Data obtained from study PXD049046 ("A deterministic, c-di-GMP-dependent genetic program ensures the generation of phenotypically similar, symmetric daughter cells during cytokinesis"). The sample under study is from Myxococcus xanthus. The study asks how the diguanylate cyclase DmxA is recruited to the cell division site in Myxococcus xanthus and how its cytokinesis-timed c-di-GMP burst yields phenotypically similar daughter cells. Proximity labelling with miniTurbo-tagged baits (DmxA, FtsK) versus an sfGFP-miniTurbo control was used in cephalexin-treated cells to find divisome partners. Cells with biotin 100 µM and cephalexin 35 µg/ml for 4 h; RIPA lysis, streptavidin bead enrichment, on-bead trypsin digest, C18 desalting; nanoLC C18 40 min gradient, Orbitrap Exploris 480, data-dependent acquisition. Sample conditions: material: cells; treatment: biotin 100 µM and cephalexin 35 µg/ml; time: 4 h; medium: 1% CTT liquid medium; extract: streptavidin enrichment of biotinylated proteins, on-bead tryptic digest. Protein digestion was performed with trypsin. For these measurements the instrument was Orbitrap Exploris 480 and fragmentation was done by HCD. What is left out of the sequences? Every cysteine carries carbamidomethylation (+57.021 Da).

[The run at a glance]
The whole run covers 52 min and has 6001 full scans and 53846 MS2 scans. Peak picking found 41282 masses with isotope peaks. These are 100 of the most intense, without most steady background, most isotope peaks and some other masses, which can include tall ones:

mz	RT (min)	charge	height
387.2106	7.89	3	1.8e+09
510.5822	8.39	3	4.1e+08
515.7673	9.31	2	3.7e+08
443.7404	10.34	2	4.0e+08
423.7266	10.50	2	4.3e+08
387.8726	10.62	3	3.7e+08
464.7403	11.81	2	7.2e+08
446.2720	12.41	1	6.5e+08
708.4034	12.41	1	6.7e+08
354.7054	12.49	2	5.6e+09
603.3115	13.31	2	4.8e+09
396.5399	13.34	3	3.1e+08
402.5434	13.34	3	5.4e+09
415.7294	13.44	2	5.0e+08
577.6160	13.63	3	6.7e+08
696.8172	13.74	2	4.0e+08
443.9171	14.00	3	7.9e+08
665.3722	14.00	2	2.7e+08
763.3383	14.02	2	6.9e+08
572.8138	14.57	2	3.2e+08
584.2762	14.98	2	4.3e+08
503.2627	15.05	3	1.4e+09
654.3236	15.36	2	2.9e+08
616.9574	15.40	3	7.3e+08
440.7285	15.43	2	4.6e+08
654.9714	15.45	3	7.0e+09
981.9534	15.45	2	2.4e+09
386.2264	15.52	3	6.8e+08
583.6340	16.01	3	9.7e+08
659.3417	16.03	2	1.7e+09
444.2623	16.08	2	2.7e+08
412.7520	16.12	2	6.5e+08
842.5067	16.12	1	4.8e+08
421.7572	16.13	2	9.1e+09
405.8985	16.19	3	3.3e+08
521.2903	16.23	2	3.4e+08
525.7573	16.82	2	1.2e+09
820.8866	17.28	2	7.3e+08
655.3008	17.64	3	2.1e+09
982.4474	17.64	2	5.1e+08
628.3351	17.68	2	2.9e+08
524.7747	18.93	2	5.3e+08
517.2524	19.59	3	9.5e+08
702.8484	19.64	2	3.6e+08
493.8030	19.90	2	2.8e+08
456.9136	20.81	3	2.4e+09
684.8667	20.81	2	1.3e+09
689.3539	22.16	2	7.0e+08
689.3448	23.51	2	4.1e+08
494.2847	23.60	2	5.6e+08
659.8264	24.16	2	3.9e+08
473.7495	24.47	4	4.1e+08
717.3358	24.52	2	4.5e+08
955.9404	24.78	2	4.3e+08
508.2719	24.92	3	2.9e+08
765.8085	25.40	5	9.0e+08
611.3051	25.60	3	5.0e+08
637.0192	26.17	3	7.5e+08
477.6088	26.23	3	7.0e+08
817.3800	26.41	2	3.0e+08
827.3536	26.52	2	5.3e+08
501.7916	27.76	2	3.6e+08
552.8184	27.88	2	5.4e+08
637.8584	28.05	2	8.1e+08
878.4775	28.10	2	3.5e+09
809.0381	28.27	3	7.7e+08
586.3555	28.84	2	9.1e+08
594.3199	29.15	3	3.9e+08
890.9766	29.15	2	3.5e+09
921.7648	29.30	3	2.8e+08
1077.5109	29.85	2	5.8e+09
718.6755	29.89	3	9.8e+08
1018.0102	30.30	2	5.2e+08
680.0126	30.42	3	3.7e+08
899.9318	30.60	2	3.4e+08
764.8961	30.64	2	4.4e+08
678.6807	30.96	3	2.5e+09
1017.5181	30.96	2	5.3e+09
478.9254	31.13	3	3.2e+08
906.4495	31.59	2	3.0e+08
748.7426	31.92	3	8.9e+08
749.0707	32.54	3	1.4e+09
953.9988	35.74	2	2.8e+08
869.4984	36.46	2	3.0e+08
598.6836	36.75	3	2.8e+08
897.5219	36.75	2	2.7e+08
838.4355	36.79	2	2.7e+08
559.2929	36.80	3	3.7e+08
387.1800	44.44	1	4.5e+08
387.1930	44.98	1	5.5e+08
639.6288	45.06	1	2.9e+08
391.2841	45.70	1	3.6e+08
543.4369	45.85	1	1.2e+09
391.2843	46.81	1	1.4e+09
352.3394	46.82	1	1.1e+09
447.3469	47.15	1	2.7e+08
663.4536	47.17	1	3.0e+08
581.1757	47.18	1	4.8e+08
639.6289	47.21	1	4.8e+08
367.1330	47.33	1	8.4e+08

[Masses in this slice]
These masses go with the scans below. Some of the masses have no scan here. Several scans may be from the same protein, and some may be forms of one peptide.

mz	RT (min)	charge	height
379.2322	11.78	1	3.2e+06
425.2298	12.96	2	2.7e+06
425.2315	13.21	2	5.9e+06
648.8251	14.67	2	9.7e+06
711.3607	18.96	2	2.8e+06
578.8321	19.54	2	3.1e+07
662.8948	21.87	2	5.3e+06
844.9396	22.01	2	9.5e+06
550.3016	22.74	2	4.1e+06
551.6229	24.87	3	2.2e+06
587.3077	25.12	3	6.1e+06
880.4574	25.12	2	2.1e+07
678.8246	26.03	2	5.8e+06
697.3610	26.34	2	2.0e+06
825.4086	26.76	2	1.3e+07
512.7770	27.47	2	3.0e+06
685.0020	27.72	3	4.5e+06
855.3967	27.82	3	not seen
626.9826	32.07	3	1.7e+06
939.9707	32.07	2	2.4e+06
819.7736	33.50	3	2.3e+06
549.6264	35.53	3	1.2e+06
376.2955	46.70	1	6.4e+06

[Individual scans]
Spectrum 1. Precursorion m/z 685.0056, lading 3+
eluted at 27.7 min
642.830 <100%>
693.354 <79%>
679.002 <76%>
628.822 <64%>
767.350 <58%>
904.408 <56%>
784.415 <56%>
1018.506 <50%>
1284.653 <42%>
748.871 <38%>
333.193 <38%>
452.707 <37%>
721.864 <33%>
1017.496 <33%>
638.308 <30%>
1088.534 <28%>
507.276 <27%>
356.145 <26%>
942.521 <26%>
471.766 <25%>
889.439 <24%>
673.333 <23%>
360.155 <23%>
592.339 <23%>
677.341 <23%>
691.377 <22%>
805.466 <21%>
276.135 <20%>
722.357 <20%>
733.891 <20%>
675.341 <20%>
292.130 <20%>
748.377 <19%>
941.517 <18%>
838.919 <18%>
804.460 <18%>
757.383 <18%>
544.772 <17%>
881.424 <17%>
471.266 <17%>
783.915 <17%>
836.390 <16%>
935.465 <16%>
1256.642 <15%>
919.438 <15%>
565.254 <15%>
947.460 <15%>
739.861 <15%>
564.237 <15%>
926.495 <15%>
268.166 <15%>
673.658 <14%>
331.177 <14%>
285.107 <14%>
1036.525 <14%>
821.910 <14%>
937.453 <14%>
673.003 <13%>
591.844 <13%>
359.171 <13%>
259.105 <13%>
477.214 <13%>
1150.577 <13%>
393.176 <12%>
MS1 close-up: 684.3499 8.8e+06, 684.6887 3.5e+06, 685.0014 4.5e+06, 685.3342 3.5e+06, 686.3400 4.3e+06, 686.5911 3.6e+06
Assigned peaks: {"y6": 638.308, "y7 +E": 767.350, "y8 +H": 904.408, "y8(2+)": 452.707, "y9 +L": 1017.496, "y10 +A": 1088.534, "y10(2+)": 544.772, "y12 +PV": 1284.653, "y12(2+)": 642.830, "y13(2+) +T": 693.354, "y14(2+) +Q": 757.383, "y15(2+) +Y": 838.919, "y16(2+) +T": 889.439, "b2 +QF": 276.135, "y14-H2O(2+)": 748.377, "y14-NH3(2+)": 748.871, "b2-NH3": 259.105, "b3-H2O": 359.171, "b3-NH3": 360.155, "b8-H2O": 947.460, "b9-H2O": 1018.506, "parent-H2O(3+)": 679.002, "internal-PVA": 268.166, "internal-YQ": 292.130, "internal-TYQ": 393.176}
Peptide candidates:
1) QFTYQTPVALHEMAGGFR [99%]
Source protein: DUF2378 family protein (MXAN_0658, Q1DEJ7)

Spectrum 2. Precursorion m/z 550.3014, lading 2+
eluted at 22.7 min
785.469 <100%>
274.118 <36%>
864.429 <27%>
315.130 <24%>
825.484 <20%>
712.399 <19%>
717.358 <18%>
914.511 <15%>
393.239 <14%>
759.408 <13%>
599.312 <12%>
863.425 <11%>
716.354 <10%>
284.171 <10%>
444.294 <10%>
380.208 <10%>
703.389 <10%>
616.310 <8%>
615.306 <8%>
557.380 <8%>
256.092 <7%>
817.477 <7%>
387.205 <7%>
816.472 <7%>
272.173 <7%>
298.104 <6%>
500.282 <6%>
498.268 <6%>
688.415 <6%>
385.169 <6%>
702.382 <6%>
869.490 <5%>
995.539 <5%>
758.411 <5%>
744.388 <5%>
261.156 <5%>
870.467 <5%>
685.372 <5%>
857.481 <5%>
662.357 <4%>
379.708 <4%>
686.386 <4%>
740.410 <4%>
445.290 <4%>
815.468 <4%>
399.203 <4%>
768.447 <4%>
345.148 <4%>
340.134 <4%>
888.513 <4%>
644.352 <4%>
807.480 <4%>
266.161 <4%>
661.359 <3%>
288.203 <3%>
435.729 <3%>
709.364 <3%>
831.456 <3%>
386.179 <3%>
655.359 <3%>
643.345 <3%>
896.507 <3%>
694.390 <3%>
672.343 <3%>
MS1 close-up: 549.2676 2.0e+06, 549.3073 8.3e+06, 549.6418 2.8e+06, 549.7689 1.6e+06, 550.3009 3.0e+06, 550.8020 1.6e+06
Assigned peaks: {"y2 +IR": 288.203, "y4 +GV": 444.294, "y5 +L": 557.380, "y6 +M": 688.415, "y7 +P": 785.469, "y7(2+)": 393.239, "y8 +E": 914.511, "b3 +NAE": 315.130, "y7-NH3": 768.447, "y8-H2O": 896.507, "b3-NH3": 298.104, "internal-PMLG": 399.203}
Peptide candidates:
1) NAEPMLGVIR [99%]
Source protein: Vitamin B12-dependent ribonucleotide reductase (MXAN_2925, Q1D887)
Looks chimeric with: SWLLTVDHK, charge 2, m/z 549.80; its peaks: b2 274.118, y2 284.171, b3 387.205, y4 498.268, y5 599.312, y6 712.399, y7 825.484

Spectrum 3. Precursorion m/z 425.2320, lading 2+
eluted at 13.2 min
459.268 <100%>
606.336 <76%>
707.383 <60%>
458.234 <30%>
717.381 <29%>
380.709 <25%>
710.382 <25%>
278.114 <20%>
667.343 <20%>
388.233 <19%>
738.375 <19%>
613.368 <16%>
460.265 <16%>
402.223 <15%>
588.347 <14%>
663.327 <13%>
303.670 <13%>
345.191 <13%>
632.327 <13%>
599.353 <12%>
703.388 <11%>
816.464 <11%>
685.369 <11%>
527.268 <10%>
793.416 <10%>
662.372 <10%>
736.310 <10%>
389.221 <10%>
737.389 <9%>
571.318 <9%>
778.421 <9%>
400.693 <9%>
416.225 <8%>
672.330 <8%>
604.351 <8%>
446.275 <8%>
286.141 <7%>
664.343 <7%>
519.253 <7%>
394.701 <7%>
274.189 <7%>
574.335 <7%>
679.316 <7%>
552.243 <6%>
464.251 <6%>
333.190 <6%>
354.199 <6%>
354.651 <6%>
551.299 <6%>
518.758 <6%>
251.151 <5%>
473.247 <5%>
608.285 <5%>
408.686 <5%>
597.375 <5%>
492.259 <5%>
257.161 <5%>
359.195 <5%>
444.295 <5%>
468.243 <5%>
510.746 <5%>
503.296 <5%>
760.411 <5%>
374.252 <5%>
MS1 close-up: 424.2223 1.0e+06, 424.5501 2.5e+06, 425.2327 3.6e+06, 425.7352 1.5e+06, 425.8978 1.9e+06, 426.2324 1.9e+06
Assigned peaks: {"y2 +VR": 274.189, "y3 +N": 388.233, "y4 +A": 459.268, "y5 +F": 606.336, "y5(2+)": 303.670, "y6 +T": 707.383, "y6(2+)": 354.199, "y7 +A": 778.421, "y2-NH3": 257.161, "y6-H2O(2+)": 345.191, "y7-H2O": 760.411, "y7-H2O(2+)": 380.709, "parent-H2O(2+)": 416.225}
Peptide candidates:
1) AATFANVR [99%]
Source protein: Putative K(+)-stimulated pyrophosphate-energized sodium pump (hppA, Q1DBQ0)

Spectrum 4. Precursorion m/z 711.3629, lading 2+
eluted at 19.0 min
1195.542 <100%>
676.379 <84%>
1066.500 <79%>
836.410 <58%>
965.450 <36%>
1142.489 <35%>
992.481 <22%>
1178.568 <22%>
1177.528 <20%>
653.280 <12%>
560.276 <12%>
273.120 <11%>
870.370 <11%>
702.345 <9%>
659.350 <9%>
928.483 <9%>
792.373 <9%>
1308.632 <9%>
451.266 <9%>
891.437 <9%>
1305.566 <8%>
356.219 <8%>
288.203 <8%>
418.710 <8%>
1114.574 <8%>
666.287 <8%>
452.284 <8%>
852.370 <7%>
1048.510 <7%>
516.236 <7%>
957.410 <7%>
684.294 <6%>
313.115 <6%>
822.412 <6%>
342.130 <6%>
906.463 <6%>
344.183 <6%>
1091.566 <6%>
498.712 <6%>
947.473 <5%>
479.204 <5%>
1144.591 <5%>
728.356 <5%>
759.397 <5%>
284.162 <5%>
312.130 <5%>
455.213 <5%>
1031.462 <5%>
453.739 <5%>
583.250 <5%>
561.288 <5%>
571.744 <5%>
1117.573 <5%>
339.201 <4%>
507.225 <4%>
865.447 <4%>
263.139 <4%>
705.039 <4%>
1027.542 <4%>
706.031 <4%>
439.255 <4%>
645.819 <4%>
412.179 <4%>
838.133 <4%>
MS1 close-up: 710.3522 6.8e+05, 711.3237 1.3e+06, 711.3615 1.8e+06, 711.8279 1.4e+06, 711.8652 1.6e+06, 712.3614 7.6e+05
Assigned peaks: none made
Peptide candidates: not identified

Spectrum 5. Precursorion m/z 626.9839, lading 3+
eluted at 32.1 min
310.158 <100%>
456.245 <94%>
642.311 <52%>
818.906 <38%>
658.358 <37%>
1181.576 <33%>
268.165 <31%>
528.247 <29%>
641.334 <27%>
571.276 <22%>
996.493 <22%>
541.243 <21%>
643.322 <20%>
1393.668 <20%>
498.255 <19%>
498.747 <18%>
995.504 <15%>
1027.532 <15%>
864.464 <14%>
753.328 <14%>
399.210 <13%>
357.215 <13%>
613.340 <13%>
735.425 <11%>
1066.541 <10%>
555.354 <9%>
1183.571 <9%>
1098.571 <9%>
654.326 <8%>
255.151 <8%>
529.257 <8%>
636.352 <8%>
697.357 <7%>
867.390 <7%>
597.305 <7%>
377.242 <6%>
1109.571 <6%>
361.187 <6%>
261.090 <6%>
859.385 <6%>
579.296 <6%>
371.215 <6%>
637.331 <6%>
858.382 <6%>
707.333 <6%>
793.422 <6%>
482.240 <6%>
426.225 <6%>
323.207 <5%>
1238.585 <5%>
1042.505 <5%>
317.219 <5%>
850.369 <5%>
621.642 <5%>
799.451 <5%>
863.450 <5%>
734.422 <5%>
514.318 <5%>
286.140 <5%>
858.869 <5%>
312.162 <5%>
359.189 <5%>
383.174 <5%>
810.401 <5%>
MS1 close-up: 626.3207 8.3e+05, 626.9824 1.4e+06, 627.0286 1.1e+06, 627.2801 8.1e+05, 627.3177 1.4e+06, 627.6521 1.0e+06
Assigned peaks: {"y3 +DPK": 359.189, "y4 +P": 456.245, "y5 +D": 571.276, "y5(2+)": 286.140, "y6 +A": 642.311, "y7 +K[+226.0776]": 996.493, "y7(2+)": 498.747, "y8 +L": 1109.571, "y9 +E": 1238.585, "y13(2+)": 818.906, "b6": 641.334, "y13-NH3(2+)": 810.401, "a6": 613.340, "internal-IPG": 268.165, "internal-PGLM": 399.210, "internal-PGLME": 528.247, "internal-K[+226.0776]AD": 541.243, "internal-ELK[+226.0776]-H2O": 579.296, "internal-ELK[+226.0776]": 597.305, "internal-LK[+226.0776]AD": 654.326}
Peptide candidates:
1) EIPGLMELK[+226.0776]ADPDPK [90%]
Source protein: Putative K(+)-stimulated pyrophosphate-energized sodium pump (hppA, Q1DBQ0)

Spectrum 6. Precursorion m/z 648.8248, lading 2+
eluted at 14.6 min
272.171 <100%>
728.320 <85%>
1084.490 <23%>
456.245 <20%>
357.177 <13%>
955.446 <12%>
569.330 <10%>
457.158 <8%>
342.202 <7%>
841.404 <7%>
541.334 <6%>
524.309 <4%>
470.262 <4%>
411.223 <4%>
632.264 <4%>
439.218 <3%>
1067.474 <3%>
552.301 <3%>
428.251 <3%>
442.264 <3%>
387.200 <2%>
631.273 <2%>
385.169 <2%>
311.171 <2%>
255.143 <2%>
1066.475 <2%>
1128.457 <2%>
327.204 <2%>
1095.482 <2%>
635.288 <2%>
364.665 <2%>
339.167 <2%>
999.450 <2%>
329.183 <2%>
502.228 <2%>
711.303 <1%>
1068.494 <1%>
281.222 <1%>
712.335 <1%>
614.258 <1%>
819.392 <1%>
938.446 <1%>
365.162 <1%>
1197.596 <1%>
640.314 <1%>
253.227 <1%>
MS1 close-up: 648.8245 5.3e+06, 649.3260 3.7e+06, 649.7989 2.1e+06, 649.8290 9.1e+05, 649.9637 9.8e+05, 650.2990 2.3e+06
Assigned peaks: {"y2 +PR": 272.171, "y3 +D": 387.200, "y4 +D": 502.228, "y5 +E": 631.273, "y6 +P": 728.320, "y6(2+)": 364.665, "y7 +I": 841.404, "y8 +N": 955.446, "y9 +E": 1084.490, "b3 +VIE": 342.202, "b4 +N": 456.245, "b5 +I": 569.330, "y2-NH3": 255.143, "y9-H2O": 1066.475, "b4-NH3": 439.218, "b5-NH3": 552.301, "a4": 428.251, "a5": 541.334, "parent-NH3(2+)": 640.314, "internal-IEN-H2O": 339.167, "internal-IEN": 357.177, "internal-PEDD": 457.158, "internal-IENI": 470.262}
Peptide candidates:
1) VIENIPEDDPR [99%]
Source protein: Putative K(+)-stimulated pyrophosphate-energized sodium pump (hppA, Q1DBQ0)

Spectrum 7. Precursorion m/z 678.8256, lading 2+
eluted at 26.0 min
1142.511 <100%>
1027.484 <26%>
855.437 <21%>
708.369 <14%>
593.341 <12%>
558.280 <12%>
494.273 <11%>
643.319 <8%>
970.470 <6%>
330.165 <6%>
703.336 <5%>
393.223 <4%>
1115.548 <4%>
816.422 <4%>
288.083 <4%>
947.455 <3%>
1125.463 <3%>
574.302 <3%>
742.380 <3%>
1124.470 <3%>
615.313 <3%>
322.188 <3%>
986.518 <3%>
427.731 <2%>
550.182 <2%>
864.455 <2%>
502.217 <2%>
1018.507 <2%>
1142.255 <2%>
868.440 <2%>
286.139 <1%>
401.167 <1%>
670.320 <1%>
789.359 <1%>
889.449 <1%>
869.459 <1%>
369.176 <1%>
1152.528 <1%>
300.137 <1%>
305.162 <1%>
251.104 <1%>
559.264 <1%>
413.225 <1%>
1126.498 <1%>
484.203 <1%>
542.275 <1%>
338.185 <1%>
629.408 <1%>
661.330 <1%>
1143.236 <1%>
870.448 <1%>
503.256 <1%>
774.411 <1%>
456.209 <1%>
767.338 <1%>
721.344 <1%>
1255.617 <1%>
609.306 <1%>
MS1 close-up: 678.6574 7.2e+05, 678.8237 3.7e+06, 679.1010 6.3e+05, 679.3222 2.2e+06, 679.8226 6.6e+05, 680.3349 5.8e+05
Assigned peaks: {"y2 +FR": 322.188, "y3 +A": 393.223, "y4 +T": 494.273, "y5 +V": 593.341, "y6 +D": 708.369, "y7 +F": 855.437, "y8 +D": 970.470, "y9 +G": 1027.484, "y10 +D": 1142.511, "b3 +TID": 330.165, "b5 +GD": 502.217, "y2-NH3": 305.162, "b4-H2O": 369.176, "b5-H2O": 484.203, "parent-NH3(2+)": 670.320, "internal-IDG": 286.139, "internal-DGD": 288.083, "internal-IDGD": 401.167}
Peptide candidates:
1) TIDGDFDVTAFR [99%]
Source protein: Vitamin B12-dependent ribonucleotide reductase (MXAN_2925, Q1D887)

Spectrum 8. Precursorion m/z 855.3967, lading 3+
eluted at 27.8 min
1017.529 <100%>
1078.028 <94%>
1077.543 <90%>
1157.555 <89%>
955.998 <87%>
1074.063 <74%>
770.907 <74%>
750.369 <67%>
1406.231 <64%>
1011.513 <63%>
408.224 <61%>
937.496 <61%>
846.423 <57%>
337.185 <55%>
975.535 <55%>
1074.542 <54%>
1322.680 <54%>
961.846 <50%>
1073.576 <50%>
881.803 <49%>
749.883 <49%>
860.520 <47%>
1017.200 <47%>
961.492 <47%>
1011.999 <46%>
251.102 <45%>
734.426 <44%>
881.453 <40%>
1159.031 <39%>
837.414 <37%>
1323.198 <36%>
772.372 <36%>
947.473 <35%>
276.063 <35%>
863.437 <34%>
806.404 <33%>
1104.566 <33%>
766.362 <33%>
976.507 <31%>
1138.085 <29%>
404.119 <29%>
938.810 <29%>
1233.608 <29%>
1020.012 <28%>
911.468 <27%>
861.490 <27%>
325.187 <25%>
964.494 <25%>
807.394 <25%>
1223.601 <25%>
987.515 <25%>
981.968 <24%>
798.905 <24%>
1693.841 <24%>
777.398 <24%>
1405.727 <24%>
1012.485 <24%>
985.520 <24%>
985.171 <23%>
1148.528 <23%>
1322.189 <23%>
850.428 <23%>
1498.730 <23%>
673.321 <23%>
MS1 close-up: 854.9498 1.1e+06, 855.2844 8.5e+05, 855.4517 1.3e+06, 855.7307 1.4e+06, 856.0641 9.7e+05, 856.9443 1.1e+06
Assigned peaks: {"y9": 975.535, "y10 +E": 1104.566, "y11 +E": 1233.608, "y13 +HQ": 1498.730, "y13(2+)": 749.883, "y14(2+) +L": 806.404, "y17(2+) +GEL": 955.998, "y18(2+) +Q": 1020.012, "y19(2+) +D": 1077.543, "y20(2+) +C": 1157.555, "b2 +SY": 251.102, "y17-NH3(2+)": 947.473, "y18-NH3(2+)": 1011.513, "y20-H2O(2+)": 1148.528}
Peptide candidates:
1) SYCDQGELLHQEEN[+0.9840]GTGMLLLR [40%]
2) other [60%]
Source protein: DUF2378 family protein (MXAN_0658, Q1DEJ7), if the peptide is right

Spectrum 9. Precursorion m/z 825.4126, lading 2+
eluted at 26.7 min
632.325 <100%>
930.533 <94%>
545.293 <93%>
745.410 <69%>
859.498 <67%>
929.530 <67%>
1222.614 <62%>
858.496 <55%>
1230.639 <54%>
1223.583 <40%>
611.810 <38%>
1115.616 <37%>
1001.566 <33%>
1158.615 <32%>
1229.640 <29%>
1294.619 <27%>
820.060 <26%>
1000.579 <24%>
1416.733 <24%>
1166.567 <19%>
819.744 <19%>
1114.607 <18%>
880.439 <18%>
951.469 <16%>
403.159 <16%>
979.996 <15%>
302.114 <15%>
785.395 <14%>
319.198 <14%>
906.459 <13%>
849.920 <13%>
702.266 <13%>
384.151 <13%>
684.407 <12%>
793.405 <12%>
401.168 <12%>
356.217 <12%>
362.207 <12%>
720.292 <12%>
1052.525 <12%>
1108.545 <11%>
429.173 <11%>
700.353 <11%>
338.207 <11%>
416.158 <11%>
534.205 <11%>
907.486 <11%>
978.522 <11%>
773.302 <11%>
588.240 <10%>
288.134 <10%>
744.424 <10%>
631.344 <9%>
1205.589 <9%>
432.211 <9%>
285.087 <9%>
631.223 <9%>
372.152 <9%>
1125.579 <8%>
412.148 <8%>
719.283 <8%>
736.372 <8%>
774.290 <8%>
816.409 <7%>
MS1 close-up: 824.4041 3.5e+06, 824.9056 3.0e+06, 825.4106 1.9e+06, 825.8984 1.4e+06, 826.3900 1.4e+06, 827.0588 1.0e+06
Assigned peaks: {"y6": 736.372, "y7 +G": 793.405, "y8 +S": 880.439, "y9 +A": 951.469, "y10 +T": 1052.525, "y12 +GG": 1166.567, "y13 +G": 1223.583, "y14 +A": 1294.619, "b3 +ELL": 356.217, "y8-NH3(2+)": 432.211, "y13-H2O": 1205.589, "b3-H2O": 338.207, "parent-H2O(2+)": 816.409}
Peptide candidates:
1) ELLAGGGTASGPVSFMR [90%]
Source protein: Vitamin B12-dependent ribonucleotide reductase (MXAN_2925, Q1D887)
Looks chimeric with: MTWDNAALLSPETAK, charge 2, m/z 824.41; its peaks: y3 319.198, b4 534.205, y5 545.293, y6 632.325, b6 719.283, y7 745.410, y8 858.496, y9 929.530, y11 1114.607, y12 1229.640

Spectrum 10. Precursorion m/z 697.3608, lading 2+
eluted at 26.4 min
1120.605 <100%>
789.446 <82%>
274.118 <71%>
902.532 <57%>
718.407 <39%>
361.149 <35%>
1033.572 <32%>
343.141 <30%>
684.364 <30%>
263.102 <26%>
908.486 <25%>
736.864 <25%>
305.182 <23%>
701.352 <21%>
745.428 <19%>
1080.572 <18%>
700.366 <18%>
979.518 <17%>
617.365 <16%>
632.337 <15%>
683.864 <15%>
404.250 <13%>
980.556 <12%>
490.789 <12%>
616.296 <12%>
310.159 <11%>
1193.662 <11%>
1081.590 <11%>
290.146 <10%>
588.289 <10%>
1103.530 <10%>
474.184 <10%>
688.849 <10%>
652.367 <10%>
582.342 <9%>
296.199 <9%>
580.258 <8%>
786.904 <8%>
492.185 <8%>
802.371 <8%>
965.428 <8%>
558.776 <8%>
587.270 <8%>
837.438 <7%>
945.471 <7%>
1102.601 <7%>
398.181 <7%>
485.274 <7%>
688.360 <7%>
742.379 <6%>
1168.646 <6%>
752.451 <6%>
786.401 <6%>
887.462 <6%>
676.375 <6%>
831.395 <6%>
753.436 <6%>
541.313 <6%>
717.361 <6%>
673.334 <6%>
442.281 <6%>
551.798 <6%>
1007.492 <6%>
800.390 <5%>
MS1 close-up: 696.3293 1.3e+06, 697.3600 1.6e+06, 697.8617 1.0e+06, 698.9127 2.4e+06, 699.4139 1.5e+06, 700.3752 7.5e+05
Assigned peaks: {"y3 +ASK": 305.182, "y4 +V": 404.250, "y6 +NV": 617.365, "y7 +T": 718.407, "y8 +A": 789.446, "y9 +L": 902.532, "y10 +M": 1033.572, "y11 +S": 1120.605, "b2 +SW": 274.118, "b3 +S": 361.149, "b4 +M": 492.185, "y11-H2O": 1102.601, "y11-H2O(2+)": 551.798, "b3-H2O": 343.141, "b4-H2O": 474.184, "b5-H2O": 587.270, "parent-H2O(2+)": 688.360, "parent-NH3(2+)": 688.849}
Peptide candidates:
1) SWSMLATNVVASK [99%]
Source protein: Vitamin B12-dependent ribonucleotide reductase (MXAN_2925, Q1D887)

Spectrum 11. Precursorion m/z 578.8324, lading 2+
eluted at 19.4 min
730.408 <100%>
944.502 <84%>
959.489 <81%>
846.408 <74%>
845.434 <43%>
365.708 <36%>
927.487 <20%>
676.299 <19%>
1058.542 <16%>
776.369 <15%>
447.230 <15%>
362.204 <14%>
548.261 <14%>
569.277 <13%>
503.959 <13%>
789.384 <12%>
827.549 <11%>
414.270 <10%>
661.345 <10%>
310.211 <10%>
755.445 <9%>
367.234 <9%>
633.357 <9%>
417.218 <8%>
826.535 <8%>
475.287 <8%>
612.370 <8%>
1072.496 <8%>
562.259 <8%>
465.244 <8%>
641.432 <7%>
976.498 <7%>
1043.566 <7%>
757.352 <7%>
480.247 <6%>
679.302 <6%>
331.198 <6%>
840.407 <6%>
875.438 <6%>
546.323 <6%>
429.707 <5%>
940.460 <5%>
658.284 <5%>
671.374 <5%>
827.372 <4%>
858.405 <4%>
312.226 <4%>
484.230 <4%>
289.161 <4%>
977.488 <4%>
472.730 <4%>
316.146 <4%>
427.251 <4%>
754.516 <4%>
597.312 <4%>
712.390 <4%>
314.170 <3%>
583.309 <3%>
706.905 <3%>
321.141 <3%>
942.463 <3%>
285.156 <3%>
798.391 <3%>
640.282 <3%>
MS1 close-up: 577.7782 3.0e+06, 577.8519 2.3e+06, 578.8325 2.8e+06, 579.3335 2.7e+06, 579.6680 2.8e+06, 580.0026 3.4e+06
Assigned peaks: {"y4": 362.204, "y5 +I": 475.287, "y6 +A": 546.323, "y7 +S": 633.357, "y8 +P": 730.408, "y8(2+)": 365.708, "y9 +D": 845.434, "y10 +V": 944.502, "y11 +V": 1043.566, "b3 +LVV": 312.226, "b4 +D": 427.251, "y8-H2O": 712.390, "y10-NH3": 927.487, "internal-VVD": 314.170}
Peptide candidates:
1) LVVDPSAIGSAK [99%]
Source protein: Putative K(+)-stimulated pyrophosphate-energized sodium pump (hppA, Q1DBQ0)

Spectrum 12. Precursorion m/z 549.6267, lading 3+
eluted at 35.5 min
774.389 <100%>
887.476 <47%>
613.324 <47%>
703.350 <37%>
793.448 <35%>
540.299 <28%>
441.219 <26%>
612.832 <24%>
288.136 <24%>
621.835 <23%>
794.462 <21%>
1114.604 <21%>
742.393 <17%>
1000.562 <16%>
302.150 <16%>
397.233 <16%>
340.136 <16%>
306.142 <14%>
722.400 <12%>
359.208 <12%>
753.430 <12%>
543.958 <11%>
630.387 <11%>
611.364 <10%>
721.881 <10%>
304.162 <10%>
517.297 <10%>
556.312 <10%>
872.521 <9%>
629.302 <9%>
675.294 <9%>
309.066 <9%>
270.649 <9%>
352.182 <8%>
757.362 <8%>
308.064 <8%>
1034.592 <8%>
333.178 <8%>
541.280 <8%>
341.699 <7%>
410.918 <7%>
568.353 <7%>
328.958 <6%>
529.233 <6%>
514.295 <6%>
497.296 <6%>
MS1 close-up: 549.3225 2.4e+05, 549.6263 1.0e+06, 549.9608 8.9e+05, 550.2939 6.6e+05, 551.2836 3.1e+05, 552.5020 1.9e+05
Assigned peaks: {"y2 +ER": 304.162, "y3 +H": 441.219, "y4 +V": 540.299, "y4(2+)": 270.649, "y5 +Y": 703.350, "y5(2+)": 352.182, "y6 +A": 774.389, "y7 +L": 887.476, "y8 +L": 1000.562, "y9 +N": 1114.604, "y10(2+) +Q": 621.835, "y12(2+) +TV": 721.881, "b3 +GFT": 306.142, "y6-NH3": 757.362, "y10-H2O(2+)": 612.832, "y10-NH3(2+)": 613.324, "b3-H2O": 288.136, "b6-H2O": 629.302, "b7-H2O": 742.393, "parent-NH3(3+)": 543.958}
Peptide candidates:
1) GFTVQNLLAYVHER [99%]
Source protein: DUF2378 family protein (MXAN_0658, Q1DEJ7)

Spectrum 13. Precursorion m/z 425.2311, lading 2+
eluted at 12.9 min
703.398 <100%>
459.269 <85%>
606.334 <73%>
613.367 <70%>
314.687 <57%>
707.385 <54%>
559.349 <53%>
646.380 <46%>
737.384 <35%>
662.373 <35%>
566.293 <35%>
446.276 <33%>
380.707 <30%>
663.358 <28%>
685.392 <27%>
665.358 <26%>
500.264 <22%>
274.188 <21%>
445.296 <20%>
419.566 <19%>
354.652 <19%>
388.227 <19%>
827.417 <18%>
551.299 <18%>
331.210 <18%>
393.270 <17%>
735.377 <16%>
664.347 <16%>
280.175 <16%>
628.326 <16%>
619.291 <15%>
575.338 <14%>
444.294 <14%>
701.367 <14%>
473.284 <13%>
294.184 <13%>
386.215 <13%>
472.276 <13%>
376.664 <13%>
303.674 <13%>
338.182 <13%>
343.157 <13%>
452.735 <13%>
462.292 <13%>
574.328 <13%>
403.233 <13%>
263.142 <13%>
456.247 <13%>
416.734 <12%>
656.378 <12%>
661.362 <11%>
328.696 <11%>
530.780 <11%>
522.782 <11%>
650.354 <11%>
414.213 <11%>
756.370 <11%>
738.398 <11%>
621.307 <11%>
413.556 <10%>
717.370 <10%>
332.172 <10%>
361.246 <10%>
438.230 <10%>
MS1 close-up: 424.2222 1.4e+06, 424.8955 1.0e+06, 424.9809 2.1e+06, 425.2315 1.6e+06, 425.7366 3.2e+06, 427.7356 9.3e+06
The same precursor as scan 3 and at about the same time. The peaks in common include scan 3's y2, y3, y4, y5, y5(2+) and y6.
Assigned peaks: {"y2 +VR": 274.188, "y3 +N": 388.227, "y4 +A": 459.269, "y5 +F": 606.334, "y5(2+)": 303.674, "y6 +T": 707.385, "y7-H2O(2+)": 380.707}
Peptide candidates:
1) AATFANVR [99%]
Source protein: Putative K(+)-stimulated pyrophosphate-energized sodium pump (hppA, Q1DBQ0)

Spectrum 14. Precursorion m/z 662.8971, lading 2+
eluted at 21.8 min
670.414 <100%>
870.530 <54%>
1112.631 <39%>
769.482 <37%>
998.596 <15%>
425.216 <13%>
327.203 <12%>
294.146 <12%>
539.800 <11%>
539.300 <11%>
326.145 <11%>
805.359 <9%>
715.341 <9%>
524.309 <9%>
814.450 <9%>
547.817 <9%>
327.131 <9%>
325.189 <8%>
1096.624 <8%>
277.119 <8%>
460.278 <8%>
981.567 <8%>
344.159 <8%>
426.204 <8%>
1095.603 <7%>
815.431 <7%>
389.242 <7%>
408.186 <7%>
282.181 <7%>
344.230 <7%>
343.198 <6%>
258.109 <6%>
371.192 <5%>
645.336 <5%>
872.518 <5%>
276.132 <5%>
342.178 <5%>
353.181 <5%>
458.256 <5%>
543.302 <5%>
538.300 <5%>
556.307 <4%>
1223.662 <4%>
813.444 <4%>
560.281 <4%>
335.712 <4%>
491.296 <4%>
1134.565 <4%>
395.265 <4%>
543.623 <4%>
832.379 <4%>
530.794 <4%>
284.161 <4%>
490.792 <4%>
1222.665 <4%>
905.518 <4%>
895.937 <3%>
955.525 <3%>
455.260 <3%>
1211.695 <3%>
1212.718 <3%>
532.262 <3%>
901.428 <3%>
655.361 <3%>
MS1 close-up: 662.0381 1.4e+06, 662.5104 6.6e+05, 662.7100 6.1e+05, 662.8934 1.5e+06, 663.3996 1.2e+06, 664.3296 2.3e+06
Assigned peaks: {"y3 +LEK": 389.242, "y4 +A": 460.278, "y6 +PL": 670.414, "y6(2+)": 335.712, "y7 +V": 769.482, "y8 +T": 870.530, "y9 +Q": 998.596, "y10 +N": 1112.631, "y11 +V": 1211.695, "b3 +IVN": 327.203, "b4 +Q": 455.260, "b5 +T": 556.307, "y9-NH3": 981.567, "y9-H2O(2+)": 490.792, "y10-NH3": 1095.603, "y10-H2O(2+)": 547.817, "b5-H2O": 538.300, "internal-PLA": 282.181, "internal-NQT-H2O": 326.145, "internal-VNQ": 342.178, "internal-NQT": 344.159, "internal-PLAL": 395.265, "internal-PLALE": 524.309, "y9-H2O(2+) iso1": 491.296}
Peptide candidates:
1) IVNQTVPLALEK [99%]
Source protein: Vitamin B12-dependent ribonucleotide reductase (MXAN_2925, Q1D887)

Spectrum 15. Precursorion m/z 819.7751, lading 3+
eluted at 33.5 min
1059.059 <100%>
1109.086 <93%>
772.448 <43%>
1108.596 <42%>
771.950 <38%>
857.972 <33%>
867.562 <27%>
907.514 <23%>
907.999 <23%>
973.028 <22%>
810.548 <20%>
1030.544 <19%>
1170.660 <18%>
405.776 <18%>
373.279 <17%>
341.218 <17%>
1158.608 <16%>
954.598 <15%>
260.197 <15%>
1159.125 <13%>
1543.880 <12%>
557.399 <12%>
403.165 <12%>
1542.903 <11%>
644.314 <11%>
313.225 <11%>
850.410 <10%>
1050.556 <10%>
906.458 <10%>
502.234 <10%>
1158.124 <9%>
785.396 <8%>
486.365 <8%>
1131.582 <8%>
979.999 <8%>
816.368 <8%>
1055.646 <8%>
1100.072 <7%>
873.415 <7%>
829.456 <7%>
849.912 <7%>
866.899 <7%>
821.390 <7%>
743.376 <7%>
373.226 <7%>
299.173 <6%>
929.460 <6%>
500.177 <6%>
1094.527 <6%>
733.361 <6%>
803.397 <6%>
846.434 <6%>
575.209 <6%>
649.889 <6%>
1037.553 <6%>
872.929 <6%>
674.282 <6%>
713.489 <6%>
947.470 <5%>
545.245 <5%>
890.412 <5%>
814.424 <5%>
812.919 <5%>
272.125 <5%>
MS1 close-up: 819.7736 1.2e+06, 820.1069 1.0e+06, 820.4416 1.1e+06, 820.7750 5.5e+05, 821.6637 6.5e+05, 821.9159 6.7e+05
Assigned peaks: {"y2 +IK": 260.197, "y3 +L": 373.279, "y4 +I": 486.365, "y5 +A": 557.399, "y7 +GV": 713.489, "y8 +P": 810.548, "y8(2+)": 405.776, "y9 +G": 867.562, "y10 +S": 954.598, "y11 +T": 1055.646, "y12 +D": 1170.660, "y13(2+) +K": 649.889, "y15 +PF": 1542.903, "y15(2+)": 771.950, "y16(2+) +D": 829.456, "y17(2+) +G": 857.972, "y18(2+) +V": 907.514, "y19(2+) +M": 973.028, "y20(2+) +D": 1030.544, "y21(2+) +G": 1059.059, "y22(2+) +V": 1108.596, "y23(2+) +V": 1158.124, "b4": 341.218, "b7 +GDM": 644.314, "b8 +V": 743.376, "b18(2+)": 872.929, "y21-NH3(2+)": 1050.556, "y22-NH3(2+)": 1100.072, "a4": 313.225, "internal-VGD": 272.125, "internal-PFK": 373.226, "internal-VGDM": 403.165, "y15(2+) iso1": 772.448}
Peptide candidates:
1) AAVVGDMVGDPFKDTSGPGVAILIK [99%]
Source protein: Putative K(+)-stimulated pyrophosphate-energized sodium pump (hppA, Q1DBQ0)

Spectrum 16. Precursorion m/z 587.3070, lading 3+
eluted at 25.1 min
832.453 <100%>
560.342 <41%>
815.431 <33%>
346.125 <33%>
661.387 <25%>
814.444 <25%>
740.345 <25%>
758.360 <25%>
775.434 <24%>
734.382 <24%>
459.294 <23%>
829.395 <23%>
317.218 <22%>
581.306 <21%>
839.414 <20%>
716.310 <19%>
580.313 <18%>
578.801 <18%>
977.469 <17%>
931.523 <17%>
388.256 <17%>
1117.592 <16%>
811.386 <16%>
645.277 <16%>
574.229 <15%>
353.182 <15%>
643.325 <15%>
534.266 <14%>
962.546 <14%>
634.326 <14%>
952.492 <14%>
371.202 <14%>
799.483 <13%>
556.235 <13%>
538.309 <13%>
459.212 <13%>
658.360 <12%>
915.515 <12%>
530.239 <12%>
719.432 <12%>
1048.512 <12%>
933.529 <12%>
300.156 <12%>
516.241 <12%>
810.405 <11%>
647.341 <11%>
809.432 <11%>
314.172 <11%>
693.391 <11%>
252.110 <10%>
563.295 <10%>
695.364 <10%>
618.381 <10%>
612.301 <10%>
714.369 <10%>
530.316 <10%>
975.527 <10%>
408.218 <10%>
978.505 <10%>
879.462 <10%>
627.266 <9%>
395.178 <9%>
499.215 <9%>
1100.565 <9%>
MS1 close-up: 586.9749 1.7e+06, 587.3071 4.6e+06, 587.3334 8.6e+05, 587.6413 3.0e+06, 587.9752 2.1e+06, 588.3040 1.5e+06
Assigned peaks: {"y3 +IGK": 317.218, "y4 +A": 388.256, "y5 +A": 459.294, "y6 +T": 560.342, "y7 +T": 661.387, "y8 +N": 775.434, "y9 +G": 832.453, "y10 +V": 931.523, "y12 +DA": 1117.592, "b6": 643.325, "b7 +D": 758.360, "b8 +A": 829.395, "y9-H2O": 814.444, "y9-NH3": 815.431, "y9-NH3(2+)": 408.218, "y12-NH3": 1100.565, "b7-H2O": 740.345, "b8-H2O": 811.386, "parent-H2O(3+)": 581.306, "internal-LDA": 300.156, "internal-TDE": 346.125, "internal-ITDE": 459.212}
Peptide candidates:
1) AITDELDAVGNTTAAIGK [99%]
Source protein: Putative K(+)-stimulated pyrophosphate-energized sodium pump (hppA, Q1DBQ0)

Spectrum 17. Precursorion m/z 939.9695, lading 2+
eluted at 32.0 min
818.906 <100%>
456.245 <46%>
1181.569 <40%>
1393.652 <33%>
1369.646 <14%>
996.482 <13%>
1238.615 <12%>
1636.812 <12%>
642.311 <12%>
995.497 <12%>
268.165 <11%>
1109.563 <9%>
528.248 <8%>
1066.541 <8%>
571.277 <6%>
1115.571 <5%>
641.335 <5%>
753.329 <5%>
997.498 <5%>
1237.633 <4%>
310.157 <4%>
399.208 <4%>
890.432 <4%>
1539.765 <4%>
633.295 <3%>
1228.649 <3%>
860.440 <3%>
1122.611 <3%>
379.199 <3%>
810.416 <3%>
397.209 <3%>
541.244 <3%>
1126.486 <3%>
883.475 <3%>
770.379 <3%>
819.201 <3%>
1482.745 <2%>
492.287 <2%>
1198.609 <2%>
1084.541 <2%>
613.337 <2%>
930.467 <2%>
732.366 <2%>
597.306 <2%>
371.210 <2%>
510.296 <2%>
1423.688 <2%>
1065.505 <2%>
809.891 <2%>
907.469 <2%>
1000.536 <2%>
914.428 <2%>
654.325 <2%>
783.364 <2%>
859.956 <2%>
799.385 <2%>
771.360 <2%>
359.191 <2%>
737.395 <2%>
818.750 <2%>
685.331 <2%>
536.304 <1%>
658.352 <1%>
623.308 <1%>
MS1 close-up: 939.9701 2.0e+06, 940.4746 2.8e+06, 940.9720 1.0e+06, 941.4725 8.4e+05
The same neutral mass as scan 5, at another charge and at about the same time. The peaks in common include scan 5's b6, y3, y4, y5, y6, y7, y8 and y13(2+).
Assigned peaks: {"y3 +DPK": 359.191, "y4 +P": 456.245, "y5 +D": 571.277, "y6 +A": 642.311, "y7 +K[+226.0776]": 996.482, "y8 +L": 1109.563, "y9 +E": 1238.615, "y10 +M": 1369.646, "y10(2+)": 685.331, "y11 +L": 1482.745, "y12 +G": 1539.765, "y13 +P": 1636.812, "y13(2+)": 818.906, "b4": 397.209, "b5 +L": 510.296, "b6 +M": 641.335, "b7 +E": 770.379, "b8 +L": 883.475, "b9 +K[+226.0776]": 1237.633, "b11 +AD": 1423.688, "b4-H2O": 379.199, "b5-H2O": 492.287, "b13-NH3(2+)": 809.891, "a6": 613.337, "internal-IPG": 268.165, "internal-PGLM": 399.208, "internal-PGLME": 528.248, "internal-K[+226.0776]AD": 541.244, "internal-ELK[+226.0776]": 597.306}
Peptide candidates:
1) EIPGLMELK[+226.0776]ADPDPK [90%]
Source protein: Putative K(+)-stimulated pyrophosphate-energized sodium pump (hppA, Q1DBQ0)

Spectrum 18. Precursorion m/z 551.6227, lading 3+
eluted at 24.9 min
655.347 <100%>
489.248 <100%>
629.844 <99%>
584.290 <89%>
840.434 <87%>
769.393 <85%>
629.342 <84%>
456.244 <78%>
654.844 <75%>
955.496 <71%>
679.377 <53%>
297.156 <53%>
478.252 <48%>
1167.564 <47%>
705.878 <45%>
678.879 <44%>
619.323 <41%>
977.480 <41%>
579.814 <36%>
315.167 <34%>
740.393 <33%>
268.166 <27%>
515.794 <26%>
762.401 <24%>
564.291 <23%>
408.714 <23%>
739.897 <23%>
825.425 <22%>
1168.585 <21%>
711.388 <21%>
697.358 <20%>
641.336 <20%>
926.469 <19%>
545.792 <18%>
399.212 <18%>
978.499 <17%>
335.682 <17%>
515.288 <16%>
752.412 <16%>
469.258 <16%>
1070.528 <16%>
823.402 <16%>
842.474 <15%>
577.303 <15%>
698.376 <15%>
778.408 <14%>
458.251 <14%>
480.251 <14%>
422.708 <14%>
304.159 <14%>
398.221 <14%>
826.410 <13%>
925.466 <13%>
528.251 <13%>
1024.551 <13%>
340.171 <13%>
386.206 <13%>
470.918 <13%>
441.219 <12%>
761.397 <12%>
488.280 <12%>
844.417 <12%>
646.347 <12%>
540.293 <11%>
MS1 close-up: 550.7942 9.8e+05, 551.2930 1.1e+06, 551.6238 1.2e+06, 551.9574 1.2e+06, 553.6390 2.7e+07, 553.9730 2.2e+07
Assigned peaks: {"y4": 456.244, "y13(2+)": 705.878, "y13(3+)": 470.918, "y14(2+) +I": 762.401, "b6": 641.336, "y13-NH3(2+)": 697.358}
Peptide candidates:
1) EIPGLMELKADPDPK [50%]
2) other [50%]
Source protein: Putative K(+)-stimulated pyrophosphate-energized sodium pump (hppA, Q1DBQ0), if the peptide is right

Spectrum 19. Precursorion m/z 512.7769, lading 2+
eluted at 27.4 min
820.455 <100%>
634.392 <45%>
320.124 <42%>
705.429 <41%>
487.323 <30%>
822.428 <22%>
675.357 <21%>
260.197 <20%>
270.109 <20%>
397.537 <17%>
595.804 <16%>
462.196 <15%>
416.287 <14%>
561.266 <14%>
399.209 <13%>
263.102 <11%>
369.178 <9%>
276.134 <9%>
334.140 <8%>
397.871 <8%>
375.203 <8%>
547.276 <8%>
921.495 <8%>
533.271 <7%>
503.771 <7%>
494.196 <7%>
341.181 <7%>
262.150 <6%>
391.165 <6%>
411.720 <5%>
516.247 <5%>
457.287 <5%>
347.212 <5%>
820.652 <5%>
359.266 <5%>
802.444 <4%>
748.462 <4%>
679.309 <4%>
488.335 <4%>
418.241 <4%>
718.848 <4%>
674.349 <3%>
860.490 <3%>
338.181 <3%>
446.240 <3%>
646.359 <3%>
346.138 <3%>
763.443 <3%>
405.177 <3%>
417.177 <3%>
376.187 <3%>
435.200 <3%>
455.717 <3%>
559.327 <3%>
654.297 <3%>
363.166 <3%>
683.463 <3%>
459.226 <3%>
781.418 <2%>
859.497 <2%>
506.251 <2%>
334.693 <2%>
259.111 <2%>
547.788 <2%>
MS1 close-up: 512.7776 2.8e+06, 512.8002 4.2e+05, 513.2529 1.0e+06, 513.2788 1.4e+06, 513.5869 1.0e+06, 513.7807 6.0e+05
Assigned peaks: {"y2 +IK": 260.197, "y3 +V": 359.266, "y4 +G": 416.287, "y5 +A": 487.323, "y6 +F": 634.392, "y7 +A": 705.429, "y8 +D": 820.455, "b3 +GFD": 320.124, "b4 +A": 391.165, "y8-H2O": 802.444, "a4": 363.166, "parent-H2O(2+)": 503.771, "internal-FD": 263.102, "internal-FAG": 276.134, "internal-FDA": 334.140, "internal-FAGV": 375.203, "internal-DAFA": 405.177}
Peptide candidates:
1) GFDAFAGVIK [99%]
Source protein: Vitamin B12-dependent ribonucleotide reductase (MXAN_2925, Q1D887)
Looks chimeric with: EAFPGDVFYLHSR, charge 3, m/z 513.25; its peaks: y2 262.150, y3 399.209, y5 675.357, y6 822.428, y7 921.495

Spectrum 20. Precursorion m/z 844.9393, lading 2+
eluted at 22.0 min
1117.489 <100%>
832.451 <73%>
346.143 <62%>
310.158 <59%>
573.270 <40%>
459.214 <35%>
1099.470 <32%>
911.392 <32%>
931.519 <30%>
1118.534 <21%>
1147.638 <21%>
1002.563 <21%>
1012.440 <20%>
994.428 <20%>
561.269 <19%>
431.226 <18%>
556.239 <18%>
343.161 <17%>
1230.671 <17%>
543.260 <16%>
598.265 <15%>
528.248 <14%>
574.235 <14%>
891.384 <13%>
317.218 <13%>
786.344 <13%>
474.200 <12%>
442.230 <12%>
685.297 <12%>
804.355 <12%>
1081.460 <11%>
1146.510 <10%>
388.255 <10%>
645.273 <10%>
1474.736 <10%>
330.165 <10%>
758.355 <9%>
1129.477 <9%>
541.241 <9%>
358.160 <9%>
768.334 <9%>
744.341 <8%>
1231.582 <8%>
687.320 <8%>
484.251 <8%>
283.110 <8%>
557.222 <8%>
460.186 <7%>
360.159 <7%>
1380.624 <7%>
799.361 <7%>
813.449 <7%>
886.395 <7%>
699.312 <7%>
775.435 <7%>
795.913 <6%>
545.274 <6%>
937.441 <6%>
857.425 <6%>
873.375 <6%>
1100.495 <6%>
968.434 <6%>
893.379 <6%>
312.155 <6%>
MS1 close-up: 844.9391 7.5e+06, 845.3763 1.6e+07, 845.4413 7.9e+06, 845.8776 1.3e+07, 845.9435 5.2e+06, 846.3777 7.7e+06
Compared with scan 16, the neutral mass is about 71.04 Da lighter. Recurring here: that scan's y3, y4, y8, y9 and y10. Shifted by that mass: that scan's b7 to 687.320 (b6 here), b8 to 758.355 (b7 here).
Assigned peaks: {"y3 +IGK": 317.218, "y4 +A": 388.255, "y8": 775.435, "y9 +G": 832.451, "y10 +V": 931.519, "y11 +A": 1002.563, "y13 +LD": 1230.671, "y15 +DE": 1474.736, "b3 +ITD": 330.165, "b4 +E": 459.214, "b6 +LD": 687.320, "b7 +A": 758.355, "b8 +V": 857.425, "b3-H2O": 312.155, "internal-DAVG": 343.161, "internal-DEL": 358.160}
Peptide candidates:
1) ITDELDAVGNTTAAIGK [99%]
Source protein: Putative K(+)-stimulated pyrophosphate-energized sodium pump (hppA, Q1DBQ0)

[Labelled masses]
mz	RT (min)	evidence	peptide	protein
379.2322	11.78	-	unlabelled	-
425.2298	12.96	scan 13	AATFANVR	hppA
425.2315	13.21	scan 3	AATFANVR	hppA
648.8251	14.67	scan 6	VIENIPEDDPR	hppA
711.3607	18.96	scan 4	unlabelled	-
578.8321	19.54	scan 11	LVVDPSAIGSAK	hppA
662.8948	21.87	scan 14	IVNQTVPLALEK	Vitamin B12-dependent ribonucleotide reductase (Q1D887)
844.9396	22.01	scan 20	ITDELDAVGNTTAAIGK	hppA
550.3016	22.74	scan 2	NAEPMLGVIR	Vitamin B12-dependent ribonucleotide reductase (Q1D887)
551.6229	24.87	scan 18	EIPGLMELKADPDPK (only a guess)	hppA, if the peptide is right
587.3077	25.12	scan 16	AITDELDAVGNTTAAIGK	hppA
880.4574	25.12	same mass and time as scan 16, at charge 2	AITDELDAVGNTTAAIGK	hppA
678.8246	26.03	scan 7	TIDGDFDVTAFR	Vitamin B12-dependent ribonucleotide reductase (Q1D887)
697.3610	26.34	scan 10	SWSMLATNVVASK	Vitamin B12-dependent ribonucleotide reductase (Q1D887)
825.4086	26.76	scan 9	ELLAGGGTASGPVSFMR	Vitamin B12-dependent ribonucleotide reductase (Q1D887)
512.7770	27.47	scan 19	GFDAFAGVIK	Vitamin B12-dependent ribonucleotide reductase (Q1D887)
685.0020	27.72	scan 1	QFTYQTPVALHEMAGGFR	DUF2378 family protein (Q1DEJ7)
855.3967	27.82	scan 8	SYCDQGELLHQEEN[+0.9840]GTGMLLLR (only a guess)	DUF2378 family protein (Q1DEJ7), if the peptide is right
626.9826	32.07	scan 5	EIPGLMELK[+226.0776]ADPDPK	hppA
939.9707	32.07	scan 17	EIPGLMELK[+226.0776]ADPDPK	hppA
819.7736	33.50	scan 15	AAVVGDMVGDPFKDTSGPGVAILIK	hppA
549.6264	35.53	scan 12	GFTVQNLLAYVHER	DUF2378 family protein (Q1DEJ7)
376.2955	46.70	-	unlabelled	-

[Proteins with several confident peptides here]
- Scans 1 and 12: 2 peptides of DUF2378 family protein (MXAN_0658, Q1DEJ7). These scans cover residues 12-25 and 141-158 of its 189 residues. Scan 8 may belong here too.
- Scans 2, 7, 9, 10, 14 and 19: 6 peptides of Vitamin B12-dependent ribonucleotide reductase (MXAN_2925, Q1D887). These scans cover residues 74-86, 206-232, 394-405, 497-506 and 589-600 of its 930 residues.
- Scans 3, 5, 6, 11, 13, 15, 16, 17 and 20: 7 peptides of Putative K(+)-stimulated pyrophosphate-energized sodium pump (hppA, Q1DBQ0). These scans cover residues 105-112, 200-210, 259-270, 453-470, 552-566 and 652-676 of its 692 residues. Scan 18 may belong here too.